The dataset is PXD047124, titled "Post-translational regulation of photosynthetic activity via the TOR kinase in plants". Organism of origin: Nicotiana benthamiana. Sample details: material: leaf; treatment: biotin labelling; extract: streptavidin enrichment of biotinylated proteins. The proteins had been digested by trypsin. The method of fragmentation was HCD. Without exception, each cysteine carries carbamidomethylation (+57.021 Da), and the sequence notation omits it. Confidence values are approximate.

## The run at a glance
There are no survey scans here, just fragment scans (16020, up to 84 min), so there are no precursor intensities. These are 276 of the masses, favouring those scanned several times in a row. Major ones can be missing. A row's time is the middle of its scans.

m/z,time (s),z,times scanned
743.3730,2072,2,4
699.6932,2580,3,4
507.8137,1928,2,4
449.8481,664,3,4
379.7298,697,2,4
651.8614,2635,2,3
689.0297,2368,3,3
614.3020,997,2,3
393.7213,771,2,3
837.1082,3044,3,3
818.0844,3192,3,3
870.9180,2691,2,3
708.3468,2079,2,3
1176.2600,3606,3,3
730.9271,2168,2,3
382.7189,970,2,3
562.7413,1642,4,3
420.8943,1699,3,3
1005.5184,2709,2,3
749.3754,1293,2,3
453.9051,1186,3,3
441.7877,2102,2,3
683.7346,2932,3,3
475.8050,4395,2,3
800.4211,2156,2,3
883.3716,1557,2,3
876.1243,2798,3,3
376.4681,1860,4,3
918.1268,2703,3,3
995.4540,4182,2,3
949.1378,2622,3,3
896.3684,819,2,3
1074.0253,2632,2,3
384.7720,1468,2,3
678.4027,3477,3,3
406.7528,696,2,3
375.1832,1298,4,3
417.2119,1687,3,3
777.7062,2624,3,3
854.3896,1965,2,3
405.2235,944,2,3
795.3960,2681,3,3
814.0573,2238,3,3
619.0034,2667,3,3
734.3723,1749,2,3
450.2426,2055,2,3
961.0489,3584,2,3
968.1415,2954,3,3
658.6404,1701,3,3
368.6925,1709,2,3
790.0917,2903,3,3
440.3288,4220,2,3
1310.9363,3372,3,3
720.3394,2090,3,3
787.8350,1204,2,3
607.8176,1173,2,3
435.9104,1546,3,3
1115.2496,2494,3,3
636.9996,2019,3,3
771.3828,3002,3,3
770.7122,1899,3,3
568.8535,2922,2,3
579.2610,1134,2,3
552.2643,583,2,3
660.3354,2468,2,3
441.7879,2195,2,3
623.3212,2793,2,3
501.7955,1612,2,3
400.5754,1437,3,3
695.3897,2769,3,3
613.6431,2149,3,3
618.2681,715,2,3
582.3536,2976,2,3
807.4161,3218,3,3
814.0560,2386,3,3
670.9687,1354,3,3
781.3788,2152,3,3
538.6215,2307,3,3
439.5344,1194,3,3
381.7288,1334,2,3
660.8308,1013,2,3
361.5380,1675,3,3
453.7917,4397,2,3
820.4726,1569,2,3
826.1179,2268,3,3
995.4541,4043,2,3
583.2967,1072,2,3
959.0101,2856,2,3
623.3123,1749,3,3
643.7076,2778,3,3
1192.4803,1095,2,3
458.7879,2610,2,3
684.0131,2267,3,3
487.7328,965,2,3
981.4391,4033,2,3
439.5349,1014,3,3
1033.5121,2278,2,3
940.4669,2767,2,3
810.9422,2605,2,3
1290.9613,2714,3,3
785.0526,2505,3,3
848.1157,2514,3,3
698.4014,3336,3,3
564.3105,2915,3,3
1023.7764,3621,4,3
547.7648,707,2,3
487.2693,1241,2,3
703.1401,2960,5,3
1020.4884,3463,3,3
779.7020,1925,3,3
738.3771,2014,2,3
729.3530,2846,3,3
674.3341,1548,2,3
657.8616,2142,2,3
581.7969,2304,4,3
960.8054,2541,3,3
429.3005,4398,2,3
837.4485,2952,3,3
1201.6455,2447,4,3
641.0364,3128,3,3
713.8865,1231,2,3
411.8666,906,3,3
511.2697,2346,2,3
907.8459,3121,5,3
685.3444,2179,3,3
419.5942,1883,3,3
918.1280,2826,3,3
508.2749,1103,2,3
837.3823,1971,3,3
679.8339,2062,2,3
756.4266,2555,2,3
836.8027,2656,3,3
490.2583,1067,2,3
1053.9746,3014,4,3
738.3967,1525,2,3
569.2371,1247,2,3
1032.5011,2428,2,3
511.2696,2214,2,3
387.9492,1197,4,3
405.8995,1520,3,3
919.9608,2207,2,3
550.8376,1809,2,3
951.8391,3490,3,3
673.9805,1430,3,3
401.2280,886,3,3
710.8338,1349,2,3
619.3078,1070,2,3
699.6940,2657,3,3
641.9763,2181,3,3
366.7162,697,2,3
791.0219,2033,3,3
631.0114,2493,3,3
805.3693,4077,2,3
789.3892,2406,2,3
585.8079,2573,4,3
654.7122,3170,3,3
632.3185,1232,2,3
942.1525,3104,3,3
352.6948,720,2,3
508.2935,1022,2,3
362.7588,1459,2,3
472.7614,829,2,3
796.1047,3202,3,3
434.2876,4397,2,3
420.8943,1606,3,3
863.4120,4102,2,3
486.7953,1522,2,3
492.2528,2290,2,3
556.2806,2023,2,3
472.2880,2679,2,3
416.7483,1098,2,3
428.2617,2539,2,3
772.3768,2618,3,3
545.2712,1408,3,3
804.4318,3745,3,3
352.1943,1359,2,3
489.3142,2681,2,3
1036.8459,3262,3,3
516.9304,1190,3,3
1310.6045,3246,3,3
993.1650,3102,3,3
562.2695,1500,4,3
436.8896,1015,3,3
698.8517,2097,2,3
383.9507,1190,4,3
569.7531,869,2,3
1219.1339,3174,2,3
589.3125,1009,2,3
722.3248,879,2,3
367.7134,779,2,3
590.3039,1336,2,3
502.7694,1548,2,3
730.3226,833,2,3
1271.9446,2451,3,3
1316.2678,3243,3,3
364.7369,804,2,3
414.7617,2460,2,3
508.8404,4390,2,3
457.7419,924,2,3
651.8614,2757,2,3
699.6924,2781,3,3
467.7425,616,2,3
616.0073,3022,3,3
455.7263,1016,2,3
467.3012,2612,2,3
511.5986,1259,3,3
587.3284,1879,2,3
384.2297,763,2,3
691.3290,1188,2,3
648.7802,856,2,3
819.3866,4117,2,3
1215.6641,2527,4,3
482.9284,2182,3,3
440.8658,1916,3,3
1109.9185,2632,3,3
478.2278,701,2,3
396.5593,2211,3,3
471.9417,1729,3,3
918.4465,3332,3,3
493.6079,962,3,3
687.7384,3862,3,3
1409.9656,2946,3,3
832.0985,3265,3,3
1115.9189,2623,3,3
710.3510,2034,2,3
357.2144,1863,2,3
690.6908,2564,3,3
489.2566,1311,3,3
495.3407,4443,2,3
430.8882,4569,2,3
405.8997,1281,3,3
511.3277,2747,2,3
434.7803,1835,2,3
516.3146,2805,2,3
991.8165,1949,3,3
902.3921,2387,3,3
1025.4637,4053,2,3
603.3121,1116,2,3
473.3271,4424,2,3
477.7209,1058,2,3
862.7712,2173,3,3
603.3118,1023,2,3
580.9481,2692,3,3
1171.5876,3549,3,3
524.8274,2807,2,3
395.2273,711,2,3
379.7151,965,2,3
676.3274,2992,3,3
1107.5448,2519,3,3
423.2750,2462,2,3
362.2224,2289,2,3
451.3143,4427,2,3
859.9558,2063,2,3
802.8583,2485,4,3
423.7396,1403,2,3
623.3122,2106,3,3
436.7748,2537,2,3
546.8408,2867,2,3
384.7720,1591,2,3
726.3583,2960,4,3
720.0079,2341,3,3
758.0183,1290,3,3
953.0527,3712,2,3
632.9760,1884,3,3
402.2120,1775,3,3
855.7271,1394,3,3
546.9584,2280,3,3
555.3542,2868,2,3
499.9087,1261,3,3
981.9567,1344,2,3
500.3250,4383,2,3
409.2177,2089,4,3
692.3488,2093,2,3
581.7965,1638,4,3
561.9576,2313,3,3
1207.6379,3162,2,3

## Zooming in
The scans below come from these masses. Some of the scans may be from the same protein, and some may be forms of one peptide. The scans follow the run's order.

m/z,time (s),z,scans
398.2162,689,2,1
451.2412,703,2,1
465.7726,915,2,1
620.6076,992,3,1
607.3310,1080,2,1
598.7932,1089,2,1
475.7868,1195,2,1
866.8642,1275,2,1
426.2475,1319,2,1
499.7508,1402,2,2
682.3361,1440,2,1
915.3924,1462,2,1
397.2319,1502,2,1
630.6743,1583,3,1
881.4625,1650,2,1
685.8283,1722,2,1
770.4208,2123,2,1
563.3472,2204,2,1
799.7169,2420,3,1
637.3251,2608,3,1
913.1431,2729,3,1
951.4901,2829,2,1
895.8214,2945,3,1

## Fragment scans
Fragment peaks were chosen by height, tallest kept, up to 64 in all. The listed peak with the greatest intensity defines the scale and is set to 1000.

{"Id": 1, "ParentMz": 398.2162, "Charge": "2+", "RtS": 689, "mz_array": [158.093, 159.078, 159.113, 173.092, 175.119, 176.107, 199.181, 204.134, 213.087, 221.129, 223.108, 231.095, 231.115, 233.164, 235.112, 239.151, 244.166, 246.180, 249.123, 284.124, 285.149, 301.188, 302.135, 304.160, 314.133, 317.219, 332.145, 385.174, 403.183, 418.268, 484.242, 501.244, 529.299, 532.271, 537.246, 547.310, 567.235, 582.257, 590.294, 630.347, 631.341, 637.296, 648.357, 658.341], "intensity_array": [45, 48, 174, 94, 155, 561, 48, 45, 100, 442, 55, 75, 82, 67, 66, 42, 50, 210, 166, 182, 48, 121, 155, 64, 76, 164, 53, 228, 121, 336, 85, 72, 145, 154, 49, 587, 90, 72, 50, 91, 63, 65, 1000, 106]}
Assignments: 246.180: y2; 317.219: y3; 418.268: y4; 547.310: y5; 648.357: y6; 249.123: b2; 529.299: y5-18; 630.347: y6-18; 231.115: b2-18; 221.129: a2; 173.092: int(TA); 284.124: int(ETA-18); 302.135: int(ETA); 314.133: int(TET-18); 332.145: int(TET); 403.183: int(TETA)
Top candidate: FTETAVK
How sure: 99%
From: non-specific serine/threonine protein kinase (LOC104238881, A0A1U7XHZ6, Nicotiana sylvestris)

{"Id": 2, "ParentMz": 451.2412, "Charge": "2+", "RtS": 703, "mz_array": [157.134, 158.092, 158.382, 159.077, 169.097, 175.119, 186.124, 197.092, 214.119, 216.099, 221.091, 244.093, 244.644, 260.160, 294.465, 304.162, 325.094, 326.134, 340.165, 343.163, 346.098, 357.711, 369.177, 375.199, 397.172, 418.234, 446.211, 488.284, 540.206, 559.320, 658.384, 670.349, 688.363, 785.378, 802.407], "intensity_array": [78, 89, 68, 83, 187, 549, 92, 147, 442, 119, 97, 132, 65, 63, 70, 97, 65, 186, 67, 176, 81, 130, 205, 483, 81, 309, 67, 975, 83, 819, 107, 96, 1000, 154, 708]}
Assignments: 175.119: y1; 304.162: y2; 375.199: y3; 488.284: y4; 244.644: y4^2; 559.320: y5; 688.363: y6; 802.407: y7; 214.119: b2; 343.163: b3; 158.092: y1-17; 670.349: y6-18; 785.378: y7-17; 197.092: b2-17; 326.134: b3-17; 397.172: b4-17; 186.124: a2; 216.099: int(NE-28); 244.093: int(NE)
Top candidate: VNEALAER
How sure: 99%
From: Mitochondrial fission protein ELM1 (LOC104241769, A0A1U7XZD8, Nicotiana sylvestris)

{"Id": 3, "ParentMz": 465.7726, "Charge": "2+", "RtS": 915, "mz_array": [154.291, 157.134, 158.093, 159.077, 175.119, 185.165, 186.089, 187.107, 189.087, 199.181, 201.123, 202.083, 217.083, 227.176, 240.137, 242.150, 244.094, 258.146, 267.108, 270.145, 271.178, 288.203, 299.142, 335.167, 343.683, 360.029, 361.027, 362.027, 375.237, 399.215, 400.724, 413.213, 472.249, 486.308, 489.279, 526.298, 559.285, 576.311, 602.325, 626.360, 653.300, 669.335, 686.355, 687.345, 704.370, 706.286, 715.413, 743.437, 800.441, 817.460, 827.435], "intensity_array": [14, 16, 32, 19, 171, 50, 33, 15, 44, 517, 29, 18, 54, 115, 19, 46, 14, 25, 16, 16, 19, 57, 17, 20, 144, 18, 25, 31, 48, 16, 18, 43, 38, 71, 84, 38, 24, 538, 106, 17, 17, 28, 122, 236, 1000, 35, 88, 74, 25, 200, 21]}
Assignments: 175.119: y1; 288.203: y2; 375.237: y3; 489.279: y4; 576.311: y5; 704.370: y6; 817.460: y7; 227.176: b2; 158.093: y1-17; 271.178: y2-17; 472.249: y4-17; 559.285: y5-17; 686.355: y6-18; 687.345: y6-17; 343.683: y6-18^2; 199.181: a2; 201.123: int(SL); 202.083: int(SN); 242.150: int(LQ)
Top candidate: LLQSNSLR
How sure: 99%
From: Tocopherol O-methyltransferase, chloroplastic isoform X1 (LOC104247874, A0A1U7YDV6, Nicotiana sylvestris)

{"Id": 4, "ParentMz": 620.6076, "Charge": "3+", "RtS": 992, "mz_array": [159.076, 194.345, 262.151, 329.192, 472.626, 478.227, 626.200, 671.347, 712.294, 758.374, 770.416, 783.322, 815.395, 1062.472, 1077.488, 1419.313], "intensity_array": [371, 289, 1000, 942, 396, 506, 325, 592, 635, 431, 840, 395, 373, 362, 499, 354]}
Assignments: 262.151: y2; 478.227: y4; 712.294: y6; 783.322: y7; 758.374: b7; 815.395: b8; 1077.488: b10; 159.076: int(SA)
Top candidate: KDLNESAGFDASM(ox)TDSR
How sure: 90%
From: non-specific serine/threonine protein kinase (LOC104238881, A0A1U7XHZ6, Nicotiana sylvestris)

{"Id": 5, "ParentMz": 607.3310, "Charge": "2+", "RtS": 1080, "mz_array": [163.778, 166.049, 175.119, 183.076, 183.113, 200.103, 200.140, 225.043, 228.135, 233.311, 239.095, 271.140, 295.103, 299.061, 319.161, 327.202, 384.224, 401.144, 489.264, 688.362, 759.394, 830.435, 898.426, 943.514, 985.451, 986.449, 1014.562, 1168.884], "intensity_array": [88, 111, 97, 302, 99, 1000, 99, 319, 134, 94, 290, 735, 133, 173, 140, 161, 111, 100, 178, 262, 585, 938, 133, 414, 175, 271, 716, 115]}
Assignments: 319.161: y3; 489.264: y5; 688.362: y7; 759.394: y8; 830.435: y9; 943.514: y10; 1014.562: y11; 200.103: b2; 271.140: b3; 384.224: b4; 183.076: b2-17; 228.135: int(GLG); 327.202: int(ALAA)
Top candidate: AQALAAAQGLGDK
How sure: 99%
From: Tocopherol O-methyltransferase, chloroplastic isoform X1 (LOC104247874, A0A1U7YDV6, Nicotiana sylvestris)

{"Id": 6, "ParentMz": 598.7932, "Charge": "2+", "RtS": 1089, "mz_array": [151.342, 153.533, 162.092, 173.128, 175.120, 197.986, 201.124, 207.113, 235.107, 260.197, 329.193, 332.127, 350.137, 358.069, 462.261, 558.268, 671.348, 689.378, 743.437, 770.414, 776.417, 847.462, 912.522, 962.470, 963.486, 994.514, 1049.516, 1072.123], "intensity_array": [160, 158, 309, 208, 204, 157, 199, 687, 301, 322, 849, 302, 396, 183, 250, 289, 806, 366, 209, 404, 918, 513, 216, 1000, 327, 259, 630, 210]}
Assignments: 260.197: y2; 462.261: y4; 689.378: y6; 776.417: y7; 847.462: y8; 962.470: y9; 1049.516: y10; 235.107: b2; 350.137: b3; 332.127: b3-18; 207.113: a2
Top candidate: FSDASVQSDIK
How sure: 99%
From: a variant or close relative of HSP70 (HSP70, A0A1W5XFS7, Nicotiana benthamiana)

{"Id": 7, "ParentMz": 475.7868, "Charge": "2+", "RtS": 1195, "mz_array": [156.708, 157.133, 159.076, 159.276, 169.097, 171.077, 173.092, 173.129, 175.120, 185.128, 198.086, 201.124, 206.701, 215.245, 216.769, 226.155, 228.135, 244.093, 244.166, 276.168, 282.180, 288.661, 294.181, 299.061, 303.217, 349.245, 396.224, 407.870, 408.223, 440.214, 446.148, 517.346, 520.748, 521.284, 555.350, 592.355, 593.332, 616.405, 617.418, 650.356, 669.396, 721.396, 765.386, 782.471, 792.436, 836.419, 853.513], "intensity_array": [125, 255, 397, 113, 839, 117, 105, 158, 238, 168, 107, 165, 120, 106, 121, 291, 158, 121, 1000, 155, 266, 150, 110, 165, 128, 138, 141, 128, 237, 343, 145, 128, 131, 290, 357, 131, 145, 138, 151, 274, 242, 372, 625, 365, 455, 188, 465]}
Assignments: 244.166: y2; 555.350: y5; 669.396: y6; 782.471: y7; 853.513: y8; 169.097: b2; 282.180: b3; 396.224: b4; 226.155: y2-18
Top candidate: PALNPTLPK
How sure: 99%
From: non-specific serine/threonine protein kinase (LOC104238881, A0A1U7XHZ6, Nicotiana sylvestris)

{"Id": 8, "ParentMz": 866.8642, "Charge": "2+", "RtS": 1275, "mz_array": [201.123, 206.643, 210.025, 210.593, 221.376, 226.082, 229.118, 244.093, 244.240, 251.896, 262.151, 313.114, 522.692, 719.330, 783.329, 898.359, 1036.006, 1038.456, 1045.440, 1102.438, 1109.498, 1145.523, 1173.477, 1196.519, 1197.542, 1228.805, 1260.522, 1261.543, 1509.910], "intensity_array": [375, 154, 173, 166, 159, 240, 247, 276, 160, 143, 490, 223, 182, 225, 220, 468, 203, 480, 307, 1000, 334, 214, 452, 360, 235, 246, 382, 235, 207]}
Assignments: 262.151: y2; 783.329: y7; 898.359: y8; 1045.440: y9; 1102.438: y10; 1173.477: y11; 1260.522: y12; 229.118: b2; 719.330: y7-64; 1196.519: y12-64; 201.123: a2; 226.082: int(NE-18); 244.093: int(NE)
Top candidate: DLNESAGFDASM(ox)TDSR with an M+1 precursor
How sure: 99%
From: non-specific serine/threonine protein kinase (LOC104238881, A0A1U7XHZ6, Nicotiana sylvestris)

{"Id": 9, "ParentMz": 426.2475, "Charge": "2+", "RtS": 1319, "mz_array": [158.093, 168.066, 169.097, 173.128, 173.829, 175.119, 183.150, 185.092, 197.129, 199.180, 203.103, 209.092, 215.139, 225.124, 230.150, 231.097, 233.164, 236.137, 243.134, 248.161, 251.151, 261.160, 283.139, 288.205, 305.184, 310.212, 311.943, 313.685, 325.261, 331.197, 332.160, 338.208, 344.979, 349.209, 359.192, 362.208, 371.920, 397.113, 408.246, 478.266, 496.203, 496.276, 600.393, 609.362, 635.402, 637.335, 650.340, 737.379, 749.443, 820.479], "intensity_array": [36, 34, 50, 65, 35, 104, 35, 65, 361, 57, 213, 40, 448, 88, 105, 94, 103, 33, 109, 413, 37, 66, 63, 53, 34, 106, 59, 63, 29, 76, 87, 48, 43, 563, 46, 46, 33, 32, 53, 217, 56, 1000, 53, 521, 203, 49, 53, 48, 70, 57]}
Assignments: 248.161: y2; 349.209: y3; 496.276: y4; 609.362: y5; 305.184: y5^2; 243.134: b2; 230.150: y2-18; 331.197: y3-18; 478.266: y4-18; 225.124: b2-18; 338.208: b3-18; 215.139: a2; 185.092: int(TT-18); 203.103: int(TT); 233.164: int(IF-28); 261.160: int(IF); 362.208: int(IFT)
Top candidate: ELIFTTK
How sure: 90%
From: Uncharacterized protein LOC104247074 (LOC104247074, A0A1U7YH98, Nicotiana sylvestris)

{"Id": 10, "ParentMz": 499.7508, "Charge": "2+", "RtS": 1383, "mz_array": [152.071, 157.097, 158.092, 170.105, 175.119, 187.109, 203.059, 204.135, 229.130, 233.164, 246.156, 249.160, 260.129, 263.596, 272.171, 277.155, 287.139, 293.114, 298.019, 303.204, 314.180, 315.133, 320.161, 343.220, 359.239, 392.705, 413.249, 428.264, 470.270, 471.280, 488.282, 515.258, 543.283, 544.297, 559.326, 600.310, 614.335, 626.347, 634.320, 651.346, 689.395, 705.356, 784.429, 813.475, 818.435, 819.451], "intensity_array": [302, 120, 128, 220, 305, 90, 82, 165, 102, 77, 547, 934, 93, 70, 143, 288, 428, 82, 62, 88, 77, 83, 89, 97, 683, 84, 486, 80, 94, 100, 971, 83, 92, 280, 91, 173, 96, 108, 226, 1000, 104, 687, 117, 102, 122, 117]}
Assignments: none
Top candidate: no peptide assigned

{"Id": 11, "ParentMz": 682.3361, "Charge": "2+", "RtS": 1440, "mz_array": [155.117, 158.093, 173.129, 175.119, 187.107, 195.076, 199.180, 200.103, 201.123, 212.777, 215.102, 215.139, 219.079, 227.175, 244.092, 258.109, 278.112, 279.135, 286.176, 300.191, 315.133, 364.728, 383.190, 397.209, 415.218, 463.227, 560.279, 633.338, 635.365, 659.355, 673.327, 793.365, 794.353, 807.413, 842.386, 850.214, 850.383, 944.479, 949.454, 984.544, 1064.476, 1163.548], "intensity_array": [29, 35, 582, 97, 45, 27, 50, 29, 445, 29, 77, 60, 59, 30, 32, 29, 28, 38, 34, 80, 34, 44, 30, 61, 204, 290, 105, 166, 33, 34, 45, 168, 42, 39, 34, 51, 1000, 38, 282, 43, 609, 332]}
Assignments: 175.119: y1; 463.227: y5; 633.338: y7; 793.365: y8; 850.383: y9; 949.454: y10; 1064.476: y11; 1163.548: y12; 201.123: b2; 300.191: b3; 415.218: b4; 158.093: y1-17; 397.209: b4-18; 173.129: a2; 673.327: prec-18^2; 187.107: int(VD-28); 215.102: int(VD)
Top candidate: SIVDVGCGIGGSSR
How sure: 99%
From: Tocopherol O-methyltransferase, chloroplastic isoform X1 (LOC104247874, A0A1U7YDV6, Nicotiana sylvestris)

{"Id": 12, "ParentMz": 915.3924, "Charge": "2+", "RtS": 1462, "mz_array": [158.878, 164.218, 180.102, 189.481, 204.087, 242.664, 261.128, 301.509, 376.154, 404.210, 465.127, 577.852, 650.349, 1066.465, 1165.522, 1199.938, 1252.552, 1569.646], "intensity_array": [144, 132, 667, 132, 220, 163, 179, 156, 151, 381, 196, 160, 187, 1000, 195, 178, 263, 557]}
Assignments: 404.210: y4; 650.349: y6; 1066.465: y10; 1165.522: y11; 1252.552: y12; 1569.646: y15; 261.128: b2; 376.154: b3; 465.127: int(M(ox)DSD)
Top candidate: IM(ox)DSDSVGEDDFVGEAK
How sure: 90%
From: Elicitor-responsive protein 3 (LOC104231140, A0A1U7WUV8, Nicotiana sylvestris)

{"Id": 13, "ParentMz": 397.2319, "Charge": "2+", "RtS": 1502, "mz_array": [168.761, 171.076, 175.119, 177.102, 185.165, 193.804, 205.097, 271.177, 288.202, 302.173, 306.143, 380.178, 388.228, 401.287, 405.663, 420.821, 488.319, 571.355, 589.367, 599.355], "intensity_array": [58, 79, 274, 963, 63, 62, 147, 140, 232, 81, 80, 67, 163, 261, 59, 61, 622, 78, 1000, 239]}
Assignments: 175.119: y1; 288.202: y2; 401.287: y3; 488.319: y4; 589.367: y5; 205.097: b2; 306.143: b3; 271.177: y2-17; 571.355: y5-18; 177.102: a2; 388.228: prec-18^2; 302.173: int(TSI)
Top candidate: GFTSILR
How sure: 99%
From: Tocopherol O-methyltransferase, chloroplastic isoform X1 (LOC104247874, A0A1U7YDV6, Nicotiana sylvestris)

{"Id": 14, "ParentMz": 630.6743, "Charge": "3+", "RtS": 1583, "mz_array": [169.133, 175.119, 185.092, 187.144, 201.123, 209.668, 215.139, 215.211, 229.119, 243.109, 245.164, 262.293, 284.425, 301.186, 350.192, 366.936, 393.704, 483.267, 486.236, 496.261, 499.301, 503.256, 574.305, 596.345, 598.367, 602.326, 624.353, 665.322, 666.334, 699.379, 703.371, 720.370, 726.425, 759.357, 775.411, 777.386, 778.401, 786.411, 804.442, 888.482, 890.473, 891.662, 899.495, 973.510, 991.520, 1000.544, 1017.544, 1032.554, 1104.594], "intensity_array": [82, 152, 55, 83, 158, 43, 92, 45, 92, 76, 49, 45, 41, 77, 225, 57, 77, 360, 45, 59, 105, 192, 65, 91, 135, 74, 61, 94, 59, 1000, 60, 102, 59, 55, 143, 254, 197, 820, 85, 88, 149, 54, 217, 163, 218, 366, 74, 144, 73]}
Assignments: 175.119: y1; 503.256: y4; 602.326: y5; 699.379: y6; 350.192: y6^2; 786.411: y7; 899.495: y8; 1000.544: y9; 720.370: b7; 777.386: b8; 890.473: b9; 991.520: b10; 496.261: b10^2; 486.236: y4-17; 973.510: b10-18; 185.092: int(SP); 187.144: int(IT-28); 201.123: int(LS); 215.139: int(IT)
Top candidate: KYGATAQGITLSPVQAER
How sure: 99%
From: Tocopherol O-methyltransferase, chloroplastic isoform X1 (LOC104247874, A0A1U7YDV6, Nicotiana sylvestris)

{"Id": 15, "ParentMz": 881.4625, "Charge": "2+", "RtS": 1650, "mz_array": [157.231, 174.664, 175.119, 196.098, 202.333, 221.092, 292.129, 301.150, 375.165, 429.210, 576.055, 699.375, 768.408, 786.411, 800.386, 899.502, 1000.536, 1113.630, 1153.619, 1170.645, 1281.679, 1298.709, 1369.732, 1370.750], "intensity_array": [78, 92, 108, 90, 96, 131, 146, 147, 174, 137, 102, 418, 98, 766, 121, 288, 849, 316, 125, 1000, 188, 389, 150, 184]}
Relative to scan 14, the neutral mass is about 128.09 Da lighter. The peaks in common include scan 14's y1, y6, y7, y8 and y9.
Assignments: 175.119: y1; 699.375: y6; 786.411: y7; 899.502: y8; 1000.536: y9; 1113.630: y10; 1170.645: y11; 1298.709: y12; 1369.732: y13; 221.092: b2; 292.129: b3; 768.408: y7-18; 1153.619: y11-17; 1281.679: y12-17; 375.165: b4-18; 301.150: int(TAQ)
Top candidate: YGATAQGITLSPVQAER
How sure: 99%
From: Tocopherol O-methyltransferase, chloroplastic isoform X1 (LOC104247874, A0A1U7YDV6, Nicotiana sylvestris)

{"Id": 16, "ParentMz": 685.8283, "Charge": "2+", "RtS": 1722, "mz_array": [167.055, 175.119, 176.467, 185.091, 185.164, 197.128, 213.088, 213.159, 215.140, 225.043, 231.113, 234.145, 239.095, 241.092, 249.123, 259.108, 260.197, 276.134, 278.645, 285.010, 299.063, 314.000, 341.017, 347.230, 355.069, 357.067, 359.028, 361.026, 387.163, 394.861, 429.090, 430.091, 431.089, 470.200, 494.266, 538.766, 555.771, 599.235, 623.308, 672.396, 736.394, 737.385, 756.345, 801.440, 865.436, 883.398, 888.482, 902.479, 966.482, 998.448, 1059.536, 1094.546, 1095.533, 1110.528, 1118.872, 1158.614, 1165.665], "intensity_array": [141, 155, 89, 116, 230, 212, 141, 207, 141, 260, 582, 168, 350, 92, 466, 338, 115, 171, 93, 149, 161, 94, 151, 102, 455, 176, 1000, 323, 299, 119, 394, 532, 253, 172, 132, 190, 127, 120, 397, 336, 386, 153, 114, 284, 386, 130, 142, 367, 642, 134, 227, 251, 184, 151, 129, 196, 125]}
Assignments: 234.145: y2; 347.230: y3; 494.266: y4; 623.308: y5; 736.394: y6; 865.436: y7; 966.482: y8; 1094.546: y9; 672.396: y6-64; 801.440: y7-64; 902.479: y8-64; 538.766: y9-18^2; 259.108: b2-18; 387.163: b3-18; 249.123: a2
Top candidate: EFQTEIEM(ox)LSK
How sure: 99%
From: non-specific serine/threonine protein kinase (LOC104238881, A0A1U7XHZ6, Nicotiana sylvestris)

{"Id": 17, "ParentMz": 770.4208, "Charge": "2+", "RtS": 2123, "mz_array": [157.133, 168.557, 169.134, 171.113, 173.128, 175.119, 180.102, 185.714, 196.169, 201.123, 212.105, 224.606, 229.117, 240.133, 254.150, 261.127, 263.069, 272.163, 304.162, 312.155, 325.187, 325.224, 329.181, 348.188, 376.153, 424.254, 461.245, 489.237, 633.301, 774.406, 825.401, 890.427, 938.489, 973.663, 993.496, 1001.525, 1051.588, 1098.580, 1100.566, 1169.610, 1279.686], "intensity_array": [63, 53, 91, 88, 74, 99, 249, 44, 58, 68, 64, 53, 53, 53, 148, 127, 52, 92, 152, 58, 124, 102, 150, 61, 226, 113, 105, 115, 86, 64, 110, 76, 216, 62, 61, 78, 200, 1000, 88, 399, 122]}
Assignments: 175.119: y1; 304.162: y2; 774.406: y6; 1001.525: y8; 1098.580: y9; 1169.610: y10; 171.113: b2; 272.163: b3; 254.150: b3-18; 424.254: b5-18; 173.128: int(TV-28); 201.123: int(TV); 212.105: int(PN); 229.117: int(LD); 325.187: int(PNL); 329.181: int(GTVA)
Top candidate: IGTVAPNLLELDER
How sure: 99%
From: NADH dehydrogenase [ubiquinone] iron-sulfur protein 1, mitochondrial (LOC104211220, A0A1U7UR17, Nicotiana sylvestris)

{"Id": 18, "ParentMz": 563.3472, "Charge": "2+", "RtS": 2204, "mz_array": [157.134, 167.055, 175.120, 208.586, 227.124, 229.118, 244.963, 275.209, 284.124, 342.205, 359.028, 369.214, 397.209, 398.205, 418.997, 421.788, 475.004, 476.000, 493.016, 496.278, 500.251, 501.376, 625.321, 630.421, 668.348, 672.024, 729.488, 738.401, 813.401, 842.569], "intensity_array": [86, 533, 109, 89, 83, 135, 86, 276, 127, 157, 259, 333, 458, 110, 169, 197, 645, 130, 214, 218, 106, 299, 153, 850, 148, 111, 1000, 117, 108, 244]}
Assignments: 275.209: y2; 501.376: y4; 729.488: y6; 842.569: y7; 421.788: y7^2; 284.124: b3; 397.209: b4; 625.321: b6; 738.401: b7; 369.214: a4; 342.205: int(LLD)
Top candidate: EGPLLDLIKK
How sure: 98%
From: Interferon-induced guanylate-binding protein 1-like (LOC104213313, A0A1U7VGX1, Nicotiana sylvestris)

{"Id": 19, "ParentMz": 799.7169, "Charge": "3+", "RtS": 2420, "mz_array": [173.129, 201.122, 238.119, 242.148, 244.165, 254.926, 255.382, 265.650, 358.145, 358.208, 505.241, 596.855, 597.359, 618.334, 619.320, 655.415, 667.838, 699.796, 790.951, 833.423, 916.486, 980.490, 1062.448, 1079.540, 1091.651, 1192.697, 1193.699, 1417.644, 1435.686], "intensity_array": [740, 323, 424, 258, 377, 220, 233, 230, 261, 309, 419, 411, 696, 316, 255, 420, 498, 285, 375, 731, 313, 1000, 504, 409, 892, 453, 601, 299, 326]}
Assignments: 244.165: y2; 358.208: y3; 505.241: y4; 618.334: y5; 833.423: y7; 980.490: y8; 1079.540: y9; 619.320: y11^2; 667.838: y12^2; 201.122: b2; 1062.448: b11; 916.486: y8-64; 173.129: a2; 242.148: int(QI)
Top candidate: SLASDDSDGLTPSAVFSQIM(ox)NPK with an M+1 precursor
How sure: 90%
From: non-specific serine/threonine protein kinase (LOC104238881, A0A1U7XHZ6, Nicotiana sylvestris)

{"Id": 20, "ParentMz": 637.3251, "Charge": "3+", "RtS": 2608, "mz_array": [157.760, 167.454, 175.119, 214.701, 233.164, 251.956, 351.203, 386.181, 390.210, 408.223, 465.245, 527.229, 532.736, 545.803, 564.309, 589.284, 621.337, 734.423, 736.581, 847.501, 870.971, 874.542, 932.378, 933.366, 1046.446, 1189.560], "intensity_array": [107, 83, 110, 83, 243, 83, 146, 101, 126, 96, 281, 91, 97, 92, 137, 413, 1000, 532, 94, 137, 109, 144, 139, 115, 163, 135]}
Assignments: 351.203: y3; 408.223: y4; 465.245: y5; 564.309: y6; 621.337: y7; 734.423: y8; 847.501: y9; 390.210: y4-18; 932.378: b9-18; 933.366: b9-17; 1046.446: b10-17
Top candidate: AATNNFDESLLLGVGGFGK
How sure: 90%
From: non-specific serine/threonine protein kinase (LOC104238881, A0A1U7XHZ6, Nicotiana sylvestris)

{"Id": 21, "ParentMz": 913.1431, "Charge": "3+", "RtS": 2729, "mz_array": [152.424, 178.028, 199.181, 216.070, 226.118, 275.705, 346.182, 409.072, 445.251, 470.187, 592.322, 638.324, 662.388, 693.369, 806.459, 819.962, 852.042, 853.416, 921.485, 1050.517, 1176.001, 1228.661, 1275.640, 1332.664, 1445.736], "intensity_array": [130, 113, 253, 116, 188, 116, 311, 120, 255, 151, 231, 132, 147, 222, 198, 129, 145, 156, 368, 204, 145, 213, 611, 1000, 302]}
Assignments: 346.182: y3; 445.251: y4; 592.322: y5; 693.369: y6; 806.459: y7; 921.485: y8; 1050.517: y9; 1275.640: y11; 638.324: y11^2; 1332.664: y12; 1445.736: y13; 199.181: a2; 226.118: int(PQ); 470.187: int(PQED)
Top candidate: IISNTTFTISNVIGPQEDITFVGNR with an M+1 precursor
How sure: 60%
Other candidates: IISN(deam)TTFTISNVIGPQEDITFVGNR (prob. 15%); IISNTTFTISN(deam)VIGPQEDITFVGNR (prob. 15%)
From: O-acyltransferase WSD1-like (LOC104217957, A0A1U7VXB0, Nicotiana sylvestris)

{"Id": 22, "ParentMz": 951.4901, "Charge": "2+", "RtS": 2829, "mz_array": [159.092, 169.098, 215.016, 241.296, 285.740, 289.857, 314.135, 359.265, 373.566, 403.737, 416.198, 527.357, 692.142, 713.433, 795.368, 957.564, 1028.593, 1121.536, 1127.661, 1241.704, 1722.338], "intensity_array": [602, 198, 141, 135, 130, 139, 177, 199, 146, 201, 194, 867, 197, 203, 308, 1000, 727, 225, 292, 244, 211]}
Assignments: 359.265: y3; 527.357: y5; 713.433: y6; 957.564: y8; 1028.593: y9; 1127.661: y10; 1241.704: y11; 169.098: int(AP); 159.092: Imm-W
Top candidate: AADWSENVAPFWPAVIK with an M+1 precursor
How sure: 90%
From: Tocopherol O-methyltransferase, chloroplastic isoform X1 (LOC104247874, A0A1U7YDV6, Nicotiana sylvestris)

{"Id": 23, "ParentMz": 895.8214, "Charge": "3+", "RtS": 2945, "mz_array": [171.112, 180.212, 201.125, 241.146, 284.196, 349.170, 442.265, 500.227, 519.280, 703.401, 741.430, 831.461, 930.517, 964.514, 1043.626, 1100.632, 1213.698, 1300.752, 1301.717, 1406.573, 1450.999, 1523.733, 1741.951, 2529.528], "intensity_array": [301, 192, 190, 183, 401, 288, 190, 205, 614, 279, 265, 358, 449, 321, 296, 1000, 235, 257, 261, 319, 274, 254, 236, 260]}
Assignments: 349.170: y3; 519.280: y5; 703.401: y7; 831.461: y8; 930.517: y9; 1043.626: y10; 1100.632: y11; 1213.698: y12; 1300.752: y13; 171.112: b2; 284.196: b3; 741.430: b8-18; 201.125: int(SI)
Top candidate: AVIIGTGFPASENQSIGLVQALGLSDK
How sure: 90%
From: Mitochondrial fission protein ELM1 (LOC104241769, A0A1U7XZD8, Nicotiana sylvestris)

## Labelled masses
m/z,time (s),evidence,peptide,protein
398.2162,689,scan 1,FTETAVK,non-specific serine/threonine protein kinase (A0A1U7XHZ6)
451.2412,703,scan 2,VNEALAER,Mitochondrial fission protein ELM1 (A0A1U7XZD8)
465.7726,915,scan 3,LLQSNSLR,"Tocopherol O-methyltransferase, chloroplastic isoform X1 (A0A1U7YDV6)"
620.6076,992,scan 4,KDLNESAGFDASM(ox)TDSR,non-specific serine/threonine protein kinase (A0A1U7XHZ6)
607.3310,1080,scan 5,AQALAAAQGLGDK,"Tocopherol O-methyltransferase, chloroplastic isoform X1 (A0A1U7YDV6)"
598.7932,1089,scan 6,FSDASVQSDIK,a variant or close relative of HSP70
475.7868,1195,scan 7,PALNPTLPK,non-specific serine/threonine protein kinase (A0A1U7XHZ6)
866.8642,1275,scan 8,DLNESAGFDASM(ox)TDSR with an M+1 precursor,non-specific serine/threonine protein kinase (A0A1U7XHZ6)
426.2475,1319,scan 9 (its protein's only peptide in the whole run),ELIFTTK,Uncharacterized protein LOC104247074 (A0A1U7YH98) (rests on one peptide)
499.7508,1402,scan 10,unlabelled,-
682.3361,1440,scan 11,SIVDVGCGIGGSSR,"Tocopherol O-methyltransferase, chloroplastic isoform X1 (A0A1U7YDV6)"
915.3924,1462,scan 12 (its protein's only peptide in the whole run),IM(ox)DSDSVGEDDFVGEAK,Elicitor-responsive protein 3 (A0A1U7WUV8) (rests on one peptide)
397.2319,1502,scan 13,GFTSILR,"Tocopherol O-methyltransferase, chloroplastic isoform X1 (A0A1U7YDV6)"
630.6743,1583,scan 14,KYGATAQGITLSPVQAER,"Tocopherol O-methyltransferase, chloroplastic isoform X1 (A0A1U7YDV6)"
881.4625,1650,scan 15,YGATAQGITLSPVQAER,"Tocopherol O-methyltransferase, chloroplastic isoform X1 (A0A1U7YDV6)"
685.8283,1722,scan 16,EFQTEIEM(ox)LSK,non-specific serine/threonine protein kinase (A0A1U7XHZ6)
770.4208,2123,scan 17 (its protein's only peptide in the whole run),IGTVAPNLLELDER,"NADH dehydrogenase [ubiquinone] iron-sulfur protein 1, mitochondrial (A0A1U7UR17) (rests on one peptide)"
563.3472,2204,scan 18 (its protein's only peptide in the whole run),EGPLLDLIKK,Interferon-induced guanylate-binding protein 1-like (A0A1U7VGX1) (rests on one peptide)
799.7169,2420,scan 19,SLASDDSDGLTPSAVFSQIM(ox)NPK with an M+1 precursor,non-specific serine/threonine protein kinase (A0A1U7XHZ6)
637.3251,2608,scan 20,AATNNFDESLLLGVGGFGK,non-specific serine/threonine protein kinase (A0A1U7XHZ6)
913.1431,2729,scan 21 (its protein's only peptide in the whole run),IISNTTFTISNVIGPQEDITFVGNR with an M+1 precursor (uncertain),O-acyltransferase WSD1-like (A0A1U7VXB0) (rests on one peptide)
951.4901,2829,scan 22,AADWSENVAPFWPAVIK with an M+1 precursor,"Tocopherol O-methyltransferase, chloroplastic isoform X1 (A0A1U7YDV6)"
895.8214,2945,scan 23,AVIIGTGFPASENQSIGLVQALGLSDK,Mitochondrial fission protein ELM1 (A0A1U7XZD8)

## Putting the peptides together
- Scans 1, 4, 7, 8, 16, 19 and 20: 7 peptides of non-specific serine/threonine protein kinase (LOC104238881, A0A1U7XHZ6, Nicotiana sylvestris). These scans cover residues 527-545, 572-582, 731-739, 777-783, 836-852 and 864-886 of its 888 residues.
- Scans 2 and 23: 2 peptides of Mitochondrial fission protein ELM1 (LOC104241769, A0A1U7XZD8, Nicotiana sylvestris). These scans cover residues 34-60 and 412-419 of its 425 residues.
- Scans 3, 5, 11, 13, 14, 15 and 22: 7 peptides of Tocopherol O-methyltransferase, chloroplastic isoform X1 (LOC104247874, A0A1U7YDV6, Nicotiana sylvestris). These scans cover residues 151-164, 169-199, 295-302, 306-322 and 329-335 of its 370 residues.